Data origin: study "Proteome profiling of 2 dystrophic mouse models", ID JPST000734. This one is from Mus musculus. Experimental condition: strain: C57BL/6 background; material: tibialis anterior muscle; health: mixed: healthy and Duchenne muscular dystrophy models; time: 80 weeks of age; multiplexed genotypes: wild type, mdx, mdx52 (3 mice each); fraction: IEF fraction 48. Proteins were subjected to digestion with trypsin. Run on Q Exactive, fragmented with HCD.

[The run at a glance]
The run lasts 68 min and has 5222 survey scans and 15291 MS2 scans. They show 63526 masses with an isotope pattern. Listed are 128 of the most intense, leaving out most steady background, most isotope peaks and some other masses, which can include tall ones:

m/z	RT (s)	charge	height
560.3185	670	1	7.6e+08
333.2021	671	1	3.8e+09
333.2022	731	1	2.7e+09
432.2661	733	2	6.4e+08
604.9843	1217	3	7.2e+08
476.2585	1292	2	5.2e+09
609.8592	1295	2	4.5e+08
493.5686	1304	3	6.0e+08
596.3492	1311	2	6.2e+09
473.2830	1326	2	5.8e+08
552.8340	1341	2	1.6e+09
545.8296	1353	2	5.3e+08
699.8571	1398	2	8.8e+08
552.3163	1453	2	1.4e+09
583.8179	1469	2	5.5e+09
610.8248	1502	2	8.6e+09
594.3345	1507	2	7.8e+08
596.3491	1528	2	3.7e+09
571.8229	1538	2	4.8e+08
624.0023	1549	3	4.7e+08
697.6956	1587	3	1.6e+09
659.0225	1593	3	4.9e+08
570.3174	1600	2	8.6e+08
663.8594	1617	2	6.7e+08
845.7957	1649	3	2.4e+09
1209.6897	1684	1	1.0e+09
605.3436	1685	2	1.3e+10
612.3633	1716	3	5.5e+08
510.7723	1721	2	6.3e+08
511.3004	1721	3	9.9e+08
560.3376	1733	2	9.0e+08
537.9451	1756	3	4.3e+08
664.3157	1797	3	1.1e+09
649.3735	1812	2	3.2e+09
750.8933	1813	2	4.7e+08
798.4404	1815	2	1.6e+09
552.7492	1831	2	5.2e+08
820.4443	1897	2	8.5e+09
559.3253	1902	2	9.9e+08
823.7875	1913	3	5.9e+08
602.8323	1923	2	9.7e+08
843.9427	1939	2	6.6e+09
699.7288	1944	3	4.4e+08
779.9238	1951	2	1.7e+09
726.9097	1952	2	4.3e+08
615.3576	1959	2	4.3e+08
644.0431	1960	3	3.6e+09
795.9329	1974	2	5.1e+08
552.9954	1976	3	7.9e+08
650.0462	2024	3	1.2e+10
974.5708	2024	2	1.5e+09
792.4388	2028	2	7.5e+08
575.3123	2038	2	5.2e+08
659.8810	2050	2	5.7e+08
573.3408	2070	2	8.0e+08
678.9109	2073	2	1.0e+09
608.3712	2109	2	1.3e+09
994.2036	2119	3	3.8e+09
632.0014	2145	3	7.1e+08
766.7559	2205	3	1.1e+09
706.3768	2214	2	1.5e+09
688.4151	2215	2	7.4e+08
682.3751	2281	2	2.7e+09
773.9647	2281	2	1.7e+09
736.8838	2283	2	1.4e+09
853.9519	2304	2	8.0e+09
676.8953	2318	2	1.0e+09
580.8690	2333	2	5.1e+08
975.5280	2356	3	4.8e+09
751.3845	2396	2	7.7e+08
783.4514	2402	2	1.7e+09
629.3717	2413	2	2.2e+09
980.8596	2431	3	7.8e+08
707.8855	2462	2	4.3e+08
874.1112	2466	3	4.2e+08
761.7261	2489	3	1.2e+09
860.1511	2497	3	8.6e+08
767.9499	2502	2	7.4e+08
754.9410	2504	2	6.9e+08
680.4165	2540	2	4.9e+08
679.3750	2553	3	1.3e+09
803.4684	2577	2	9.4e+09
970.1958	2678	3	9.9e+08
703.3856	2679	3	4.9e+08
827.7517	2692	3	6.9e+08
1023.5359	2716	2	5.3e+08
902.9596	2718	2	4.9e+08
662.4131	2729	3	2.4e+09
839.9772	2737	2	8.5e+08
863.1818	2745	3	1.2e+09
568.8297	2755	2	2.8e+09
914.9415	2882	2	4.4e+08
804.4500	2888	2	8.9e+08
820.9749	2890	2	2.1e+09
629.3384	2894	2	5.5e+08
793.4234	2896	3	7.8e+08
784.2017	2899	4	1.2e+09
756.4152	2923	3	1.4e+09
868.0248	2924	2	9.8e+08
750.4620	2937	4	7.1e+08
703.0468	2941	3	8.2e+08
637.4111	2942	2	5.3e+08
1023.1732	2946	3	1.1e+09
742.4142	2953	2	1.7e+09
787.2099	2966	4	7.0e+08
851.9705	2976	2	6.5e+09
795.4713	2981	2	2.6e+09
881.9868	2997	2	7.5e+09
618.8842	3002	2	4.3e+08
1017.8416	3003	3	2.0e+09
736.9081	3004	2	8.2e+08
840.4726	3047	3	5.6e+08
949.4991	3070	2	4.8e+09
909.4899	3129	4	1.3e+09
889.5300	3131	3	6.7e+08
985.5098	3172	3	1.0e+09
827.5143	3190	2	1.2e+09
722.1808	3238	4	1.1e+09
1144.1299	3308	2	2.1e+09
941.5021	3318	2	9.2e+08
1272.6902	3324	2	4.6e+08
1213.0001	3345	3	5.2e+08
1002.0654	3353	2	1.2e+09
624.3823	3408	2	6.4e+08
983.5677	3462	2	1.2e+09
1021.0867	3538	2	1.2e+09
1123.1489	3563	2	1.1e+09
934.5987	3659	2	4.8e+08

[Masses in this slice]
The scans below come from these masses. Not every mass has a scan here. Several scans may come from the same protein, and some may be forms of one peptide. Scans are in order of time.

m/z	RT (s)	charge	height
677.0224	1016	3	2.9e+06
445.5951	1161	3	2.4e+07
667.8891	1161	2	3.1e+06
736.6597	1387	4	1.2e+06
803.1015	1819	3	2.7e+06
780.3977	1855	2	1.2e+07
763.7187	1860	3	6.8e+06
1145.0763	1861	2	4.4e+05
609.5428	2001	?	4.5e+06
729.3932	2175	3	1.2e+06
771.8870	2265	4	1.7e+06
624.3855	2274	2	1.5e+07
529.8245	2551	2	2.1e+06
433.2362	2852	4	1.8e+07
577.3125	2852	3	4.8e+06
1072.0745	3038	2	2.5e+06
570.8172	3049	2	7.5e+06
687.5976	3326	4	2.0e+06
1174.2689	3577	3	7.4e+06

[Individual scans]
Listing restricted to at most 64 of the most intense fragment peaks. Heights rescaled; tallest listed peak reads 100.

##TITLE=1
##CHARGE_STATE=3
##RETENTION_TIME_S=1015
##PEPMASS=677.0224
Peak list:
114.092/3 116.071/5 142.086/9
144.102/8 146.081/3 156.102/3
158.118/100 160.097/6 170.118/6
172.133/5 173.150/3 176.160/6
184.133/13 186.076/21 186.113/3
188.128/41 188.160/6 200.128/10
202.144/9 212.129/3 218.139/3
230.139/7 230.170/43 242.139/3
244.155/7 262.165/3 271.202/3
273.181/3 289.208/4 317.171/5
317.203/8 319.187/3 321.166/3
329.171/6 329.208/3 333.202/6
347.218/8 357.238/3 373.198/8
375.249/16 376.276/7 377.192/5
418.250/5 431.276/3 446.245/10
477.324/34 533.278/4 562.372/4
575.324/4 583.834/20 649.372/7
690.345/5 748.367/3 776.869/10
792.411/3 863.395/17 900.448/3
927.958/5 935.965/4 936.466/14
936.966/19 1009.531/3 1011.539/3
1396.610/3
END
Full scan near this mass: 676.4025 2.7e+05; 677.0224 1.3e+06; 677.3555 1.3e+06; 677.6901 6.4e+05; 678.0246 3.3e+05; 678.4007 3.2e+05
Candidates:
1. [+229.1629]-SESSGADC[+57.0215]K[+229.1629]GDTK[+229.1629] (99%)
From: Density-regulated protein (Denr, Q9CQJ6)
Fragment ions: tag ion at 230.17 | y_2 at 477.32 | y_6^2 at 583.83 | b_7 at 863.40 | b_2 at 446.25 | b_11^2 at 776.87 | b_1 at 317.20 | y_1 at 376.28 | y_4 at 649.37 | a_2 at 418.25 | int. DC[+57.0215]K[+229.1629]G at 690.35 | b_3 at 533.28 | y_3-17 at 575.32 | a_1 at 289.21 | y_11^2 at 792.41 | b_6 at 748.37

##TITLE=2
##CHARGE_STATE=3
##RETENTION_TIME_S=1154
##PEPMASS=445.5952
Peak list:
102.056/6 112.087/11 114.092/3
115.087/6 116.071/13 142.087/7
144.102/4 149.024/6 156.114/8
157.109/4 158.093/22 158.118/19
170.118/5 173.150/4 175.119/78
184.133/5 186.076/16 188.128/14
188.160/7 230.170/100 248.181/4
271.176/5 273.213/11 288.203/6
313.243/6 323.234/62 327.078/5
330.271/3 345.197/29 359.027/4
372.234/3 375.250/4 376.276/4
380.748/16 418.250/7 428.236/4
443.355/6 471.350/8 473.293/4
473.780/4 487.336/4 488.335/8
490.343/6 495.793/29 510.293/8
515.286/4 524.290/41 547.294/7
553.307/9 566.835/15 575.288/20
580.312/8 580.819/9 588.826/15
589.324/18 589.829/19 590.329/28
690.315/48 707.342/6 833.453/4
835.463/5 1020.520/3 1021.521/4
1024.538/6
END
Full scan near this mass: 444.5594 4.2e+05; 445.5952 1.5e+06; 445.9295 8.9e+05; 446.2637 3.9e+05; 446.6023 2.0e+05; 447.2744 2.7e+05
Candidates:
1. [+229.1629]-DTEDK[+229.1629]LR (95%)
From: E3 ubiquitin-protein ligase RNF123 (Rnf123, Q5XPI3)
Fragment ions: tag ion at 230.17 | y_1 at 175.12 | y_3^2 at 323.23 | b_4 at 690.32 | b_5^2 at 524.29 | y_6^2 at 495.79 | b_1 at 345.20 | y_1-17 at 158.09 | b_3 at 575.29 | y_4^2 at 380.75 | Imm-R-17 at 112.09 | int. K[+229.1629]L at 471.35 | a_3 at 547.29 | a_2 at 418.25 | Imm-E at 102.06 | int. K[+229.1629]L-28 at 443.36 | y_2 at 288.20 | y_2-17 at 271.18 | int. DK[+229.1629] at 473.29 | b_5-18^2 at 515.29 | y_1-18 at 157.11 | b_2-18 at 428.24 | y_4-17^2 at 372.23

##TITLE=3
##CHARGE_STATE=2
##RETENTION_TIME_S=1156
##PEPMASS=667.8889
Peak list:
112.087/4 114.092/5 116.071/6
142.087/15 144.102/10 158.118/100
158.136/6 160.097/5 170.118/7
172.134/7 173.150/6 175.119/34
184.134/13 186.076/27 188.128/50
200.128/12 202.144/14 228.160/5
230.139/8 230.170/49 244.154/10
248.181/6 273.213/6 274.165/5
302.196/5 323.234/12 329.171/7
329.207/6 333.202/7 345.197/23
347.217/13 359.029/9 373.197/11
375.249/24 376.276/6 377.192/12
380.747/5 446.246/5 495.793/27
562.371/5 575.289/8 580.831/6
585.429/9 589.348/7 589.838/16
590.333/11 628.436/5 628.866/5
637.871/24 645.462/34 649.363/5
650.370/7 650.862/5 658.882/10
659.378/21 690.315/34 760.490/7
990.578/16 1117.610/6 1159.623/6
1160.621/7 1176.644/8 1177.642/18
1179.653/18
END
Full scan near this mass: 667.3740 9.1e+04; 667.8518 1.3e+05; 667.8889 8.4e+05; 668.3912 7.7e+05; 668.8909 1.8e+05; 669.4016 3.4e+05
Same neutral mass as scan 2, at another charge and at about the same time. Shared peaks include scan 2's b_1, b_3, b_4, y_1, y_4^2 and y_6^2.
Candidates:
1. [+229.1629]-DTEDK[+229.1629]LR (95%)
From: E3 ubiquitin-protein ligase RNF123 (Rnf123, Q5XPI3)
Fragment ions: tag ion at 230.17 | y_1 at 175.12 | y_3 at 645.46 | b_4 at 690.32 | y_6^2 at 495.79 | b_1 at 345.20 | parent-17^2 at 659.38 | y_6 at 990.58 | parent-18^2 at 658.88 | b_3 at 575.29 | y_4 at 760.49 | b_6^2 at 580.83 | y_4^2 at 380.75 | y_3-17 at 628.44 | b_2 at 446.25 | Imm-R-17 at 112.09

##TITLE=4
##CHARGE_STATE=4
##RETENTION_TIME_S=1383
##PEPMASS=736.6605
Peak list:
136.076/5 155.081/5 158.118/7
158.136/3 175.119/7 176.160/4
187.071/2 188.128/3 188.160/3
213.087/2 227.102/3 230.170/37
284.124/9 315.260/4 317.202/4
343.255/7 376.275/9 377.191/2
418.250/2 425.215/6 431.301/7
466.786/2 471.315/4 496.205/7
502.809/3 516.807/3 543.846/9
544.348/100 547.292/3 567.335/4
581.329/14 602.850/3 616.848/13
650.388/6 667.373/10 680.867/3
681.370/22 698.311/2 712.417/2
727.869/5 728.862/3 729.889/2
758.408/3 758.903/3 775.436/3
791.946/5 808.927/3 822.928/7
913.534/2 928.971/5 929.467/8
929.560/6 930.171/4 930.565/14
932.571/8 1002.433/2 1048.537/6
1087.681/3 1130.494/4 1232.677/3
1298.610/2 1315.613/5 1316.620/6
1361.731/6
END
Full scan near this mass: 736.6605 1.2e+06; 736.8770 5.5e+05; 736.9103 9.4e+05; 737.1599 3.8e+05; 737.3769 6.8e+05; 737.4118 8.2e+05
Candidates:
1. [+229.1629]-STEK[+229.1629]QEAEPGEPDPEQK[+229.1629]K[+229.1629] (99%)
From: Myosin phosphatase Rho-interacting protein (Mprip, P97434)
Fragment ions: y_5^2 at 544.35 | tag ion at 230.17 | b_8^2 at 681.37 | b_6^2 at 581.33 | b_7^2 at 616.85 | y_1 at 376.28 | int. EPG at 284.12 | b_13^2 13C at 929.47 | y_3^2 at 431.30 | b_11^2 at 822.93 | int. PGEPD at 496.21 | y_7^2 at 650.39 | b_8 at 1361.73 | b_13^2 at 928.97 | y_10^2 at 791.95 | int. PG at 155.08 | b_1 at 317.20 | y_5 at 1087.68 | b_10^2 13C at 758.90 | b_3 at 547.29 | b_5^2 at 516.81 | b_10^2 at 758.41 | int. EP at 227.10 | int. PD at 213.09 | b_2 at 418.25 | b_9^2 at 729.89 | int. PEQK[+229.1629] at 712.42 | int. GE at 187.07

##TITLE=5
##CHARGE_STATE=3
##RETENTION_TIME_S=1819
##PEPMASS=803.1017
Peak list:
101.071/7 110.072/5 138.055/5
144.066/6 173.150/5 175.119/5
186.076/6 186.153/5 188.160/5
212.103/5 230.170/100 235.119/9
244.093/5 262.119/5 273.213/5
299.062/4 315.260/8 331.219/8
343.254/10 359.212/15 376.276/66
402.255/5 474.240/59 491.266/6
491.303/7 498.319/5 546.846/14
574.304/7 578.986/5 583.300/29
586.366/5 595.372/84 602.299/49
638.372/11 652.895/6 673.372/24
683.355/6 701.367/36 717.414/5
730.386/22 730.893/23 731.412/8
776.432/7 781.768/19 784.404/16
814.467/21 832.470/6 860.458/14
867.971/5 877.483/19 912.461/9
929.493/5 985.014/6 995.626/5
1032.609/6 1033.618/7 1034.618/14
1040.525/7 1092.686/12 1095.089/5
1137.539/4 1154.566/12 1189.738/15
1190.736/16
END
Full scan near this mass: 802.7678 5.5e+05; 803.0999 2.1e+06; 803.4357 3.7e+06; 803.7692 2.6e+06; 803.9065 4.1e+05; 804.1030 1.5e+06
Candidates:
1. [+229.1629]-EDQVM[+15.9949]QQNPPK[+229.1629]FDK[+229.1629] (99%)
From: Myosin-6 (Myh6, Q02566) (or a close relative)
Fragment ions: tag ion at 230.17 | y_6^2 at 595.37 | y_1 at 376.28 | b_2 at 474.24 | b_3 at 602.30 | b_4 at 701.37 | a_4 at 673.37 | int. PPK[+229.1629]FD at 814.47 | parent-64^3 at 781.77 | b_5-64 at 784.40 | y_6 13C at 1190.74 | b_1 at 359.21 | y_6 at 1189.74 | y_5^2 at 546.85 | b_8-64 at 1154.57 | y_5 at 1092.69 | y_3 at 638.37 | b_6-64 at 912.46 | a_1 at 331.22 | b_7-64 at 1040.53 | y_2 at 491.30 | Imm-Q at 101.07 | a_3 at 574.30 | b_4-18 at 683.36 | y_4 at 995.63 | int. PK[+229.1629]FD at 717.41 | y_6-18^2 at 586.37 | y_4^2 at 498.32 | int. DQ at 244.09 | int. NP at 212.10

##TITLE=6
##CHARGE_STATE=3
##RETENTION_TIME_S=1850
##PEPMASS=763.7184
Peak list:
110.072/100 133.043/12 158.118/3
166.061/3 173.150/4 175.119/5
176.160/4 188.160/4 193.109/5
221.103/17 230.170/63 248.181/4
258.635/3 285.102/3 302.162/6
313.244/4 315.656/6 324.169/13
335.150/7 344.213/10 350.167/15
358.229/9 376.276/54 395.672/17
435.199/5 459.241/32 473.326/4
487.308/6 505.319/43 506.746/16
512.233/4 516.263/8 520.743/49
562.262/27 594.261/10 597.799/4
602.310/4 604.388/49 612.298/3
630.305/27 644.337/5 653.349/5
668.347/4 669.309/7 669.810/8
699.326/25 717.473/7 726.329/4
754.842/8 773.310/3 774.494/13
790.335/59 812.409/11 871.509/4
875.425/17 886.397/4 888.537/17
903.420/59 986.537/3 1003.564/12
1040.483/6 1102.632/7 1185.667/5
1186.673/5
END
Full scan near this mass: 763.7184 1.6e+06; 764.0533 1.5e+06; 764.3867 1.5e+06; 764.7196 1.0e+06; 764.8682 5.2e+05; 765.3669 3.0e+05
Candidates:
1. [+229.1629]-NDGNC[+57.0215]IHM[+15.9949]VDNGIVEK[+229.1629] (99%)
From: Rap1 GTPase-GDP dissociation stimulator 1 (Rap1gds1, E9Q912)
Fragment ions: Imm-H at 110.07 | tag ion at 230.17 | b_6 at 903.42 | b_5 at 790.34 | y_1 at 376.28 | y_3 at 604.39 | b_7^2 at 520.74 | y_2 at 505.32 | b_2 at 459.24 | b_4 at 630.31 | y_6 at 888.54 | a_6 at 875.43 | y_5 at 774.49 | y_7 at 1003.56 | Imm-C(cam) at 133.04 | b_8^2 at 594.26 | b_1 at 344.21 | b_3 at 516.26 | y_8 at 1102.63 | y_4 at 717.47 | y_2-18 at 487.31 | b_7 at 1040.48 | y_9-64 13C at 1186.67 | y_9-64 at 1185.67 | a_4 at 602.31 | y_6-17 at 871.51 | b_6-17 at 886.40 | b_7-17^2 at 512.23 | y_7-17 at 986.54 | b_5-17 at 773.31 | b_4-18 at 612.30 | int. HM[+15.9949] at 285.10

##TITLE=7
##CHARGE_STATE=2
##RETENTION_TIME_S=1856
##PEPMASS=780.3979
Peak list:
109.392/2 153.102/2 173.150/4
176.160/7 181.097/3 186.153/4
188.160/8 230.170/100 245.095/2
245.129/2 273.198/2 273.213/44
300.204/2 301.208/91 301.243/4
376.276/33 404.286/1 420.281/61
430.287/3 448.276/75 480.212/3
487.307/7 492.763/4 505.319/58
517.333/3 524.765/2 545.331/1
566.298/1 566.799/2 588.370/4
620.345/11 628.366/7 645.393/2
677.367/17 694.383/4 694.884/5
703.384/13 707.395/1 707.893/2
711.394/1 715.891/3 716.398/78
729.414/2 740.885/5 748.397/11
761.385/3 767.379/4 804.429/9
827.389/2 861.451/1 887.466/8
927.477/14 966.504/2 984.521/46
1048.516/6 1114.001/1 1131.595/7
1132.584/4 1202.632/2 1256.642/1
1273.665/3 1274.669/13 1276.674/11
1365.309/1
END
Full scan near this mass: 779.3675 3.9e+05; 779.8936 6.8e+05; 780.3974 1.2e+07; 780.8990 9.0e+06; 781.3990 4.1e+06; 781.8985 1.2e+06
Candidates:
1. [+229.1629]-AFPM[+15.9949]TM[+15.9949]DEK[+229.1629] (99%)
From: Cullin-3 (Cul3, Q9JLV5)
Fragment ions: tag ion at 230.17 | b_1 at 301.21 | b_2 at 448.28 | a_2 at 420.28 | y_2 at 505.32 | a_1 at 273.21 | y_1 at 376.28 | y_4-64 at 703.38 | y_3 at 620.35 | parent-64^2 at 748.40 | y_5-64 at 804.43 | y_2-18 at 487.31 | b_4-64 at 628.37 | y_7-64 at 1048.52 | y_4 at 767.38 | a_3 at 517.33 | int. PM[+15.9949] at 245.10 | b_5-64 at 729.41 | int. FP at 245.13 | b_3 at 545.33

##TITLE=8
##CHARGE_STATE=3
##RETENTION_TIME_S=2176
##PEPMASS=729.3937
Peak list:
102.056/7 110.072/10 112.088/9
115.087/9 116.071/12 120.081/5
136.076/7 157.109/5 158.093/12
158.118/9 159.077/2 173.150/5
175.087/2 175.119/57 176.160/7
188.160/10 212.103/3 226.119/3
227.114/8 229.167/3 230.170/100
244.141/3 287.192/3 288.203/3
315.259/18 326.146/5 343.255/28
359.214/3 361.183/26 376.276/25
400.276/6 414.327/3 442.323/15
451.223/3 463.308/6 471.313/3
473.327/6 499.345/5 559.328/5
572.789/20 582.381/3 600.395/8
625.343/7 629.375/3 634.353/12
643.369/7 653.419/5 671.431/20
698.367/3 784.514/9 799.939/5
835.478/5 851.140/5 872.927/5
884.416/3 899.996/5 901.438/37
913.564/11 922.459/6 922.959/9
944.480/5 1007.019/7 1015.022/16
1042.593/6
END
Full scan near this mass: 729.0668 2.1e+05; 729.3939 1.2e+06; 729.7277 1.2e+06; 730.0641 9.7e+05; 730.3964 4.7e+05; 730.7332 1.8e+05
Candidates:
1. [+229.1629]-LVGTALEESRPGASVEGER (99%)
From: Transforming, acidic coiled-coil containing protein 2 (Tacc2, E9Q8T1)
Fragment ions: tag ion at 230.17 | y_1 at 175.12 | y_9 at 901.44 | b_1 at 343.26 | y_3 at 361.18 | y_11^2 at 572.79 | b_5 at 671.43 | a_1 at 315.26 | b_2 at 442.32 | y_1-17 at 158.09 | b_7 at 913.56 | y_18^2 13C at 922.96 | Imm-R-17 at 112.09 | b_6 at 784.51 | b_4 at 600.40 | b_10^2 at 643.37 | Imm-E at 102.06 | b_8 at 1042.59 | y_18^2 at 922.46 | b_3 at 499.35 | y_17^2 at 872.93 | y_1-18 at 157.11 | b_5-18 at 653.42 | y_9^2 at 451.22 | a_2 at 414.33 | int. SR at 244.14 | b_4-18 at 582.38 | y_9-17 at 884.42 | int. PGA at 226.12 | int. GT at 159.08

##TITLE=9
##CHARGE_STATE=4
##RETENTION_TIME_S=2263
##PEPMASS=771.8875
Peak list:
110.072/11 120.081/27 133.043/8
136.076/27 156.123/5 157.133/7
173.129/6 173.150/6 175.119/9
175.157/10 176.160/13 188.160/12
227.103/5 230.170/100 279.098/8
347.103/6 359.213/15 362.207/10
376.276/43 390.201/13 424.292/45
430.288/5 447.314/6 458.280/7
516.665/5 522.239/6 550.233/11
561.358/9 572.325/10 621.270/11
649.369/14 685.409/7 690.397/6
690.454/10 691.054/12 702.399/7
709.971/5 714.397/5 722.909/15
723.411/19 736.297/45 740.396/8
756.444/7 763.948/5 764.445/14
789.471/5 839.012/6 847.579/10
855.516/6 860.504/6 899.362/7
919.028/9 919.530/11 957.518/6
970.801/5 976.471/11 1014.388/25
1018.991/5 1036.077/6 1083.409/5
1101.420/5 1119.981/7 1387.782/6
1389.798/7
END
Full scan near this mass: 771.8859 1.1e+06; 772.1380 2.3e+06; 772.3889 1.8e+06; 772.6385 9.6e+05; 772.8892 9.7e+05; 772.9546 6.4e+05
Candidates:
1. [+229.1629]-C[+57.0215]C[+57.0215]ADYDSFC[+57.0215]EEVK[+229.1629]DNK[+229.1629]K[+229.1629] (99%)
From: Isoform C of Proteoglycan 4 (Prg4, Q9JM99-3) (or a close relative)
Fragment ions: tag ion at 230.17 | b_4 at 736.30 | y_3^2 at 424.29 | y_1 at 376.28 | Imm-F at 120.08 | Imm-Y at 136.08 | b_6 at 1014.39 | b_1 at 390.20 | y_11^3 at 691.05 | y_9^2 13C at 919.53 | b_2 at 550.23 | b_3 at 621.27 | y_3 at 847.58 | a_1 at 362.21 | y_9^2 at 919.03 | int. DY at 279.10 | Imm-C(cam) at 133.04 | b_5 at 899.36 | y_8^2 at 839.01 | a_2 at 522.24 | y_11^2 at 1036.08 | int. C[+57.0215]AD at 347.10 | y_7^3 at 516.67 | b_7 at 1101.42 | y_6^2 at 709.97 | b_7-18 at 1083.41

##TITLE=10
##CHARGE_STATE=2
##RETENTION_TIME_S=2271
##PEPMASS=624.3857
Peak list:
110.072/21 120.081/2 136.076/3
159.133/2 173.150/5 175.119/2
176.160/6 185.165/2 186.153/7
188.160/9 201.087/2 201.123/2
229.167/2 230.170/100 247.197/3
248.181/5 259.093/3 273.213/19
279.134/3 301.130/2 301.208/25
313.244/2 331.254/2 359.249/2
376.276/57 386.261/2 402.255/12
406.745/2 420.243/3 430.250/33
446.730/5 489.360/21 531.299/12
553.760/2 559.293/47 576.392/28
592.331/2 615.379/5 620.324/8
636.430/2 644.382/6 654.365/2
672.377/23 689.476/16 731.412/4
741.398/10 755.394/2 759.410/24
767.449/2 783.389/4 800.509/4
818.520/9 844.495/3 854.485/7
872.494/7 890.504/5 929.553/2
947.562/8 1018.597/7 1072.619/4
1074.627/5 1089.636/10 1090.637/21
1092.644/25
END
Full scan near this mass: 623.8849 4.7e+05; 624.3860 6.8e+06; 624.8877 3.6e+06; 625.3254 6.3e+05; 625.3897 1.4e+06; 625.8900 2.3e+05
Candidates:
1. [+229.1629]-AEELSLK[+229.1629] (99%)
From: Myomesin-1 (Myom1, Q62234)
Fragment ions: tag ion at 230.17 | y_1 at 376.28 | b_3 at 559.29 | b_2 at 430.25 | y_3 at 576.39 | b_1 at 301.21 | b_5 at 759.41 | b_4 at 672.38 | y_2 at 489.36 | a_1 at 273.21 | y_4 at 689.48 | a_3 at 531.30 | a_2 at 402.26 | b_5-18 at 741.40 | y_5 at 818.52 | y_6 at 947.56 | b_6 at 872.49 | b_6-18 at 854.49 | a_4 at 644.38 | parent-18^2 at 615.38 | a_5 at 731.41 | y_5-18 at 800.51 | a_6 at 844.50 | int. EE at 259.09 | b_4-18 at 654.37 | y_1-17 at 359.25 | y_6-18 at 929.55 | int. LS at 201.12

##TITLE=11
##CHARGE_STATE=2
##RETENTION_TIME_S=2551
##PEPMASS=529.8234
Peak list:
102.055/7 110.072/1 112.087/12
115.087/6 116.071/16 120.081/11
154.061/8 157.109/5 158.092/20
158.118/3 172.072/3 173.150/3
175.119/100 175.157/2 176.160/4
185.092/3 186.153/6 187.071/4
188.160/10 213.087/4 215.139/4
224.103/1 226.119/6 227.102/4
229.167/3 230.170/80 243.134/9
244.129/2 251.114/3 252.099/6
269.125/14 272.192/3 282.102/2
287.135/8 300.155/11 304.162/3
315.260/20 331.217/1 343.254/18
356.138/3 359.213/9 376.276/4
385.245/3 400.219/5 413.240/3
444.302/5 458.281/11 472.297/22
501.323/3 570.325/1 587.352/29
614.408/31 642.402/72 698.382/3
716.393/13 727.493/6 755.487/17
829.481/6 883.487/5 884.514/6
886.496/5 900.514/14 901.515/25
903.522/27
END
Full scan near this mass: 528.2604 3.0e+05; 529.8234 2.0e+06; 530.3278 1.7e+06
Candidates:
1. [+229.1629]-IEGLIER (90%)
From: Cullin-3 (Cul3, Q9JLV5)
Fragment ions: y_1 at 175.12 | tag ion at 230.17 | b_4 at 642.40 | a_4 at 614.41 | y_5 at 587.35 | b_2 at 472.30 | a_1 at 315.26 | y_1-17 at 158.09 | b_1 at 343.25 | b_5 at 755.49 | y_6 at 716.39 | Imm-R-17 at 112.09 | int. EGL at 300.16 | int. IE at 243.13 | y_2-17 at 287.14 | Imm-E at 102.06 | a_5 at 727.49 | a_2 at 444.30 | y_1-18 at 157.11 | y_3-17 at 400.22 | int. EG at 187.07 | int. IE-28 at 215.14 | y_6-18 at 698.38 | y_2 at 304.16 | a_3 at 501.32 | int. EGLI at 413.24 | y_5-17 at 570.33

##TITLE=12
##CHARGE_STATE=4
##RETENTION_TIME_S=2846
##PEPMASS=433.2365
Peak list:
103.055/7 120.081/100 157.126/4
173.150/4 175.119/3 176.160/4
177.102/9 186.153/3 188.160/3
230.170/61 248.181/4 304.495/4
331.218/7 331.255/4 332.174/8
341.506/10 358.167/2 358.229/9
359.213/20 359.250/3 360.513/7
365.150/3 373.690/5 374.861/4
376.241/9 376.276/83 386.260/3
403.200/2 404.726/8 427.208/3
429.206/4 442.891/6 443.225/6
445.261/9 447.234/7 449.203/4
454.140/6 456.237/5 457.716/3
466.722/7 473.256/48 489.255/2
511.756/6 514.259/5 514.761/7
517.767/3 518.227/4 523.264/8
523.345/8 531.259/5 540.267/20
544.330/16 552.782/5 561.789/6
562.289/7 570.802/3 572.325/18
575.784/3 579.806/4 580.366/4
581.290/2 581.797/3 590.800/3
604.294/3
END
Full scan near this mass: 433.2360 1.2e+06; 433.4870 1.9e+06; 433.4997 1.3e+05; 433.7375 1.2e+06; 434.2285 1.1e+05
Candidates:
1. [+229.1629]-ENVLIGEGAGFK[+229.1629] and a calcium ion in place of two protons (+37.947 Da), position not fixed by the fragments (90%)
From: Medium-chain specific acyl-CoA dehydrogenase, mitochondrial (Acadm, P45952)
Fragment ions: Imm-F at 120.08 | y_1 at 376.28 | tag ion at 230.17 | b_2 at 473.26 | b_1 at 359.21 | b_3 at 572.33 | a_3 at 544.33 | a_2 at 445.26 | y_8^2 at 523.26 | y_2 at 523.35 | y_7^2 at 466.72 | a_1 at 331.22 | y_8-18^2 13C at 514.76 | y_8-18^2 at 514.26 | y_3 at 580.37 | y_6-18^2 at 429.21 | y_9^2 at 579.81 | y_1-17 at 359.25 | y_7-18^2 at 457.72 | y_9-18^2 at 570.80

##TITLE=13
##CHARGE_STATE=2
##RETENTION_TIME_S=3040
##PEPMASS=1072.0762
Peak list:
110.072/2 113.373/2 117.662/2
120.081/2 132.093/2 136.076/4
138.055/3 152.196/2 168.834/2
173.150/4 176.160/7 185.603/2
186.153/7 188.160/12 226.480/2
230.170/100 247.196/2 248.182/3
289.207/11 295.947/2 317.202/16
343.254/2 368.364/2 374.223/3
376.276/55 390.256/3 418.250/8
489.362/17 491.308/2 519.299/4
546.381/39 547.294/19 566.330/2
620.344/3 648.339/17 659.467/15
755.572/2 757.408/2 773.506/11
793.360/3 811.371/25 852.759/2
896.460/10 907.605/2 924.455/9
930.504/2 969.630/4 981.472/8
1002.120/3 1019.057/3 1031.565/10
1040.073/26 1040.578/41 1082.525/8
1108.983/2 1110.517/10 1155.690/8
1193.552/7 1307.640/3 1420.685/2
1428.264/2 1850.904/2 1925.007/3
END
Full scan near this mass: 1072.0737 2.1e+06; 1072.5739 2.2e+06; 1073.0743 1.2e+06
Candidates:
1. [+229.1629]-STETM[+31.9898]IGEM[+15.9949]INLGLK[+229.1629] (90%)
From: Synemin (Synm, Q70IV5)
Fragment ions: tag ion at 230.17 | y_1 at 376.28 | parent-64^2 13C at 1040.58 | y_3 at 546.38 | parent-64^2 at 1040.07 | b_5 at 811.37 | b_3 at 547.29 | y_2 at 489.36 | b_4 at 648.34 | b_1 at 317.20 | y_4 at 659.47 | y_5 at 773.51 | a_1 at 289.21 | b_8 at 1110.52 | a_6 at 896.46 | b_6 at 924.46 | a_8 at 1082.53 | y_9-64 at 1155.69 | b_2 at 418.25 | b_7 at 981.47 | b_9-64 at 1193.55 | a_3 at 519.30 | y_7-64 at 969.63 | a_2 at 390.26 | a_4 at 620.34 | b_5-18 at 793.36 | b_11-64 at 1420.69

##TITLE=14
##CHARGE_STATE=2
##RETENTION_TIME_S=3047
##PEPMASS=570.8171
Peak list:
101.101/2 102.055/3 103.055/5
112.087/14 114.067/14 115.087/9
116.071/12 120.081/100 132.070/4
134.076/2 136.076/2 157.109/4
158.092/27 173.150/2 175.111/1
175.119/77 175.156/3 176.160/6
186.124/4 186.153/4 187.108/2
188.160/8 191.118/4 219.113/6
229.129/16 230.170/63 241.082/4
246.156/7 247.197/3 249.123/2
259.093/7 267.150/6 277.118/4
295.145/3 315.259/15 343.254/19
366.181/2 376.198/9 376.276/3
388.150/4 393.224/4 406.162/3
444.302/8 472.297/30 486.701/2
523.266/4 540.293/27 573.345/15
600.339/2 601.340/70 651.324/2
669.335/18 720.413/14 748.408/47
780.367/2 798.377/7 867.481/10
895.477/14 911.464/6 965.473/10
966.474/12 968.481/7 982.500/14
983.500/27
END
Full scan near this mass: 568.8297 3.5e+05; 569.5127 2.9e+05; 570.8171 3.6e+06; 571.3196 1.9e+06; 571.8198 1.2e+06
Candidates:
1. [+229.1629]-LEEFFAR (99%)
From: Glucose-6-phosphate 1-dehydrogenase X (G6pdx, Q00612)
Fragment ions: Imm-F at 120.08 | y_1 at 175.12 | b_3 at 601.34 | tag ion at 230.17 | b_4 at 748.41 | b_2 at 472.30 | y_4 at 540.29 | y_1-17 at 158.09 | b_1 at 343.25 | y_5 at 669.34 | y_2-17 at 229.13 | a_1 at 315.26 | a_3 at 573.35 | b_5 at 895.48 | Imm-R-17 at 112.09 | a_4 at 720.41 | a_5 at 867.48 | y_3-17 at 376.20 | a_2 at 444.30 | int. EE at 259.09 | y_6 at 798.38 | y_2 at 246.16 | int. FA at 219.11 | int. FF-28 at 267.15 | y_3 at 393.22 | y_1-18 at 157.11 | int. EE-18 at 241.08 | int. EF at 277.12 | int. EEF-18 at 388.15 | y_4-17 at 523.27 | int. FA-28 at 191.12 | int. FF at 295.15 | int. EEF at 406.16 | Imm-E at 102.06 | int. EF-28 at 249.12 | y_6-18 at 780.37 | y_5-18 at 651.32 | int. FFA at 366.18

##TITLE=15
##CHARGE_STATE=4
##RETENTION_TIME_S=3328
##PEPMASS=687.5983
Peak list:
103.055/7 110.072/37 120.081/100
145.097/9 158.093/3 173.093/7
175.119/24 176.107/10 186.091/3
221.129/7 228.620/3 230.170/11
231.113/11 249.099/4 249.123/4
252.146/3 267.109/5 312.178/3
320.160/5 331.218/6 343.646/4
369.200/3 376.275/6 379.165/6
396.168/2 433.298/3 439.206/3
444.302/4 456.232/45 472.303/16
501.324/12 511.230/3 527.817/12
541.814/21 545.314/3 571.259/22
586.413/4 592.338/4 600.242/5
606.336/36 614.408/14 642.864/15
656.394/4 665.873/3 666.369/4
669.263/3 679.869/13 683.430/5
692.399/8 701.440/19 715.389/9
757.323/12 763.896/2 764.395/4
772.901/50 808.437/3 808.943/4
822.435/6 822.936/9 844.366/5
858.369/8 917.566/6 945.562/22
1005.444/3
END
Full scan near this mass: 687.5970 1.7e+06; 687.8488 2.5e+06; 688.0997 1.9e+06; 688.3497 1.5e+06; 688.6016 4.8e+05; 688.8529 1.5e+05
Candidates:
1. [+229.1629]-TLGISPFHEFADVVFTAN[+0.9840]DSGHR (99%)
From: Transthyretin (Ttr, P07309)
Fragment ions: Imm-F at 120.08 | b_12^2 at 772.90 | y_4 at 456.23 | Imm-H at 110.07 | b_9^2 at 606.34 | y_1 at 175.12 | y_5 at 571.26 | b_7 at 945.56 | b_8^2 at 541.81 | b_5 at 701.44 | b_4 at 614.41 | b_10^2 at 679.87 | y_7 at 757.32 | b_3 at 501.32 | tag ion at 230.17 | int. FT-18 at 231.11 | b_13^2 13C at 822.94 | int. TA-28 at 145.10 | b_11^2 at 715.39 | y_8 at 858.37 | int. TA at 173.09 | int. FT-28 at 221.13 | b_1 at 331.22 | a_7 at 917.57 | b_13^2 at 822.44 | y_7^2 at 379.17 | int. HE at 267.11 | int. FTA at 320.16 | b_5-18 at 683.43 | int. FT at 249.12 | y_6^2 at 343.65 | b_2 at 444.30 | a_4 at 586.41 | int. HE-18 at 249.10 | b_12-18^2 13C at 764.40 | y_9 at 1005.44 | int. PFHE at 511.23 | y_1-17 at 158.09 | y_3 at 369.20 | y_6-17 at 669.26 | y_4-17 at 439.21 | y_2 at 312.18 | y_4^2 at 228.62 | b_12-18^2 at 763.90

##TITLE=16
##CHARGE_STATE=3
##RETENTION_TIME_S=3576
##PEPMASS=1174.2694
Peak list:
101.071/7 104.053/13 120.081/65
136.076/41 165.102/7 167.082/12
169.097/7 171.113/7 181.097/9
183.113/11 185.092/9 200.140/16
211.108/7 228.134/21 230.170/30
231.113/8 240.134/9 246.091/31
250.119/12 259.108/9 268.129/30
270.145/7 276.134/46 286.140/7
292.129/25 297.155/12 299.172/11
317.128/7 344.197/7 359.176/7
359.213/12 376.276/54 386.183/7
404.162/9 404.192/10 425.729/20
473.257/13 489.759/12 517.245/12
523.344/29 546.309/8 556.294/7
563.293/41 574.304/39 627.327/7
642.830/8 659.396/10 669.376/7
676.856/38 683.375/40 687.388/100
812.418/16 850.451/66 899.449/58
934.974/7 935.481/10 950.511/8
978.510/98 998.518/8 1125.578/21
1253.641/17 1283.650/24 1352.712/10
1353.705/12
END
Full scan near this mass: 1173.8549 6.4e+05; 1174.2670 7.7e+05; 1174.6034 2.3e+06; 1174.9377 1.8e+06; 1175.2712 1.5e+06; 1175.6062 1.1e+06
Candidates:
1. [+229.1629]-ENTLYQFQVSAMNIAGLGAPSTVSEC[+57.0215]FK[+229.1629] (99%)
From: Myomesin-1 (Myom1, Q62234)
Fragment ions: b_4 at 687.39 | b_6 at 978.51 | b_5 at 850.45 | Imm-F at 120.08 | y_5 at 899.45 | y_1 at 376.28 | int. QF at 276.13 | Imm-Y at 136.08 | y_3 at 683.38 | b_3 at 574.30 | int. MN at 246.09 | tag ion at 230.17 | int. PST-18 at 268.13 | y_2 at 523.34 | int. YQ at 292.13 | y_9 at 1283.65 | int. QV at 228.13 | b_7 at 1125.58 | b_8 at 1253.64 | y_4 at 812.42 | int. QV-28 at 200.14 | b_2 at 473.26 | Imm-M at 104.05 | b_1 at 359.21 | b_9 13C at 1353.71 | int. PS-18 at 167.08 | int. NIA at 299.17 | int. QFQ at 404.19 | b_9 at 1352.71 | a_4 at 659.40 | int. SAMN at 404.16 | int. PS at 185.09 | a_6 at 950.51 | a_3 at 546.31 | y_6 at 998.52 | int. AMN at 317.13 | int. GL at 171.11 | b_3-18 at 556.29 | int. AP at 169.10 | Imm-Q at 101.07 | int. MNI at 359.18 | b_4-18 at 669.38 | int. PST at 286.14

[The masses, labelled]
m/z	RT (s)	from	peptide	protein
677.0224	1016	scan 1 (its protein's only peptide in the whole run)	[+229.1629]-SESSGADC[+57.0215]K[+229.1629]GDTK[+229.1629]	Denr (rests on one peptide)
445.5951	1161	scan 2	[+229.1629]-DTEDK[+229.1629]LR	Rnf123
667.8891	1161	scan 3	[+229.1629]-DTEDK[+229.1629]LR	Rnf123
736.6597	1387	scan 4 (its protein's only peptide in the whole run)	[+229.1629]-STEK[+229.1629]QEAEPGEPDPEQK[+229.1629]K[+229.1629]	Mprip (rests on one peptide)
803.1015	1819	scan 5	[+229.1629]-EDQVM[+15.9949]QQNPPK[+229.1629]FDK[+229.1629]	Myh6 (or a close relative)
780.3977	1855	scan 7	[+229.1629]-AFPM[+15.9949]TM[+15.9949]DEK[+229.1629]	Cul3
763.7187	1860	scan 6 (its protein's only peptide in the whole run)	[+229.1629]-NDGNC[+57.0215]IHM[+15.9949]VDNGIVEK[+229.1629]	Rap1gds1 (rests on one peptide)
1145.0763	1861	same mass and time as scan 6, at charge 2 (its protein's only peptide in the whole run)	[+229.1629]-NDGNC[+57.0215]IHM[+15.9949]VDNGIVEK[+229.1629]	Rap1gds1 (rests on one peptide)
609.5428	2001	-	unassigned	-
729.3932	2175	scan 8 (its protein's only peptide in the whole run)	[+229.1629]-LVGTALEESRPGASVEGER	Tacc2 (rests on one peptide)
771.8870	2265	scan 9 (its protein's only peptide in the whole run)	[+229.1629]-C[+57.0215]C[+57.0215]ADYDSFC[+57.0215]EEVK[+229.1629]DNK[+229.1629]K[+229.1629]	Prg4 (or a close relative) (rests on one peptide)
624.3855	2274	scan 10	[+229.1629]-AEELSLK[+229.1629]	Myom1
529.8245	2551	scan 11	[+229.1629]-IEGLIER	Cul3
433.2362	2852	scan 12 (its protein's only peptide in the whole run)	[+229.1629]-ENVLIGEGAGFK[+229.1629], carrying a calcium ion in place of two protons (+37.947 Da) at an undetermined site	Acadm (rests on one peptide)
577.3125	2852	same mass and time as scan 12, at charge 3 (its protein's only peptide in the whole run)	[+229.1629]-ENVLIGEGAGFK[+229.1629] with a calcium ion in place of two protons (+37.947 Da); the site is not settled	Acadm (rests on one peptide)
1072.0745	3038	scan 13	[+229.1629]-STETM[+31.9898]IGEM[+15.9949]INLGLK[+229.1629]	Synm
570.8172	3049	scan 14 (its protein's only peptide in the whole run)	[+229.1629]-LEEFFAR	G6pdx (rests on one peptide)
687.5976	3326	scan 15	[+229.1629]-TLGISPFHEFADVVFTAN[+0.9840]DSGHR	Ttr
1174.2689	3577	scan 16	[+229.1629]-ENTLYQFQVSAMNIAGLGAPSTVSEC[+57.0215]FK[+229.1629]	Myom1

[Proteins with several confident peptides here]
- Scans 7 and 11: 2 peptides of Cullin-3 (Cul3, Q9JLV5). These scans cover residues 20-28 and 745-751 of its 768 residues.
- Scans 10 and 16: 2 peptides of Myomesin-1 (Myom1, Q62234). These scans cover residues 230-236 and 985-1012 of its 1667 residues.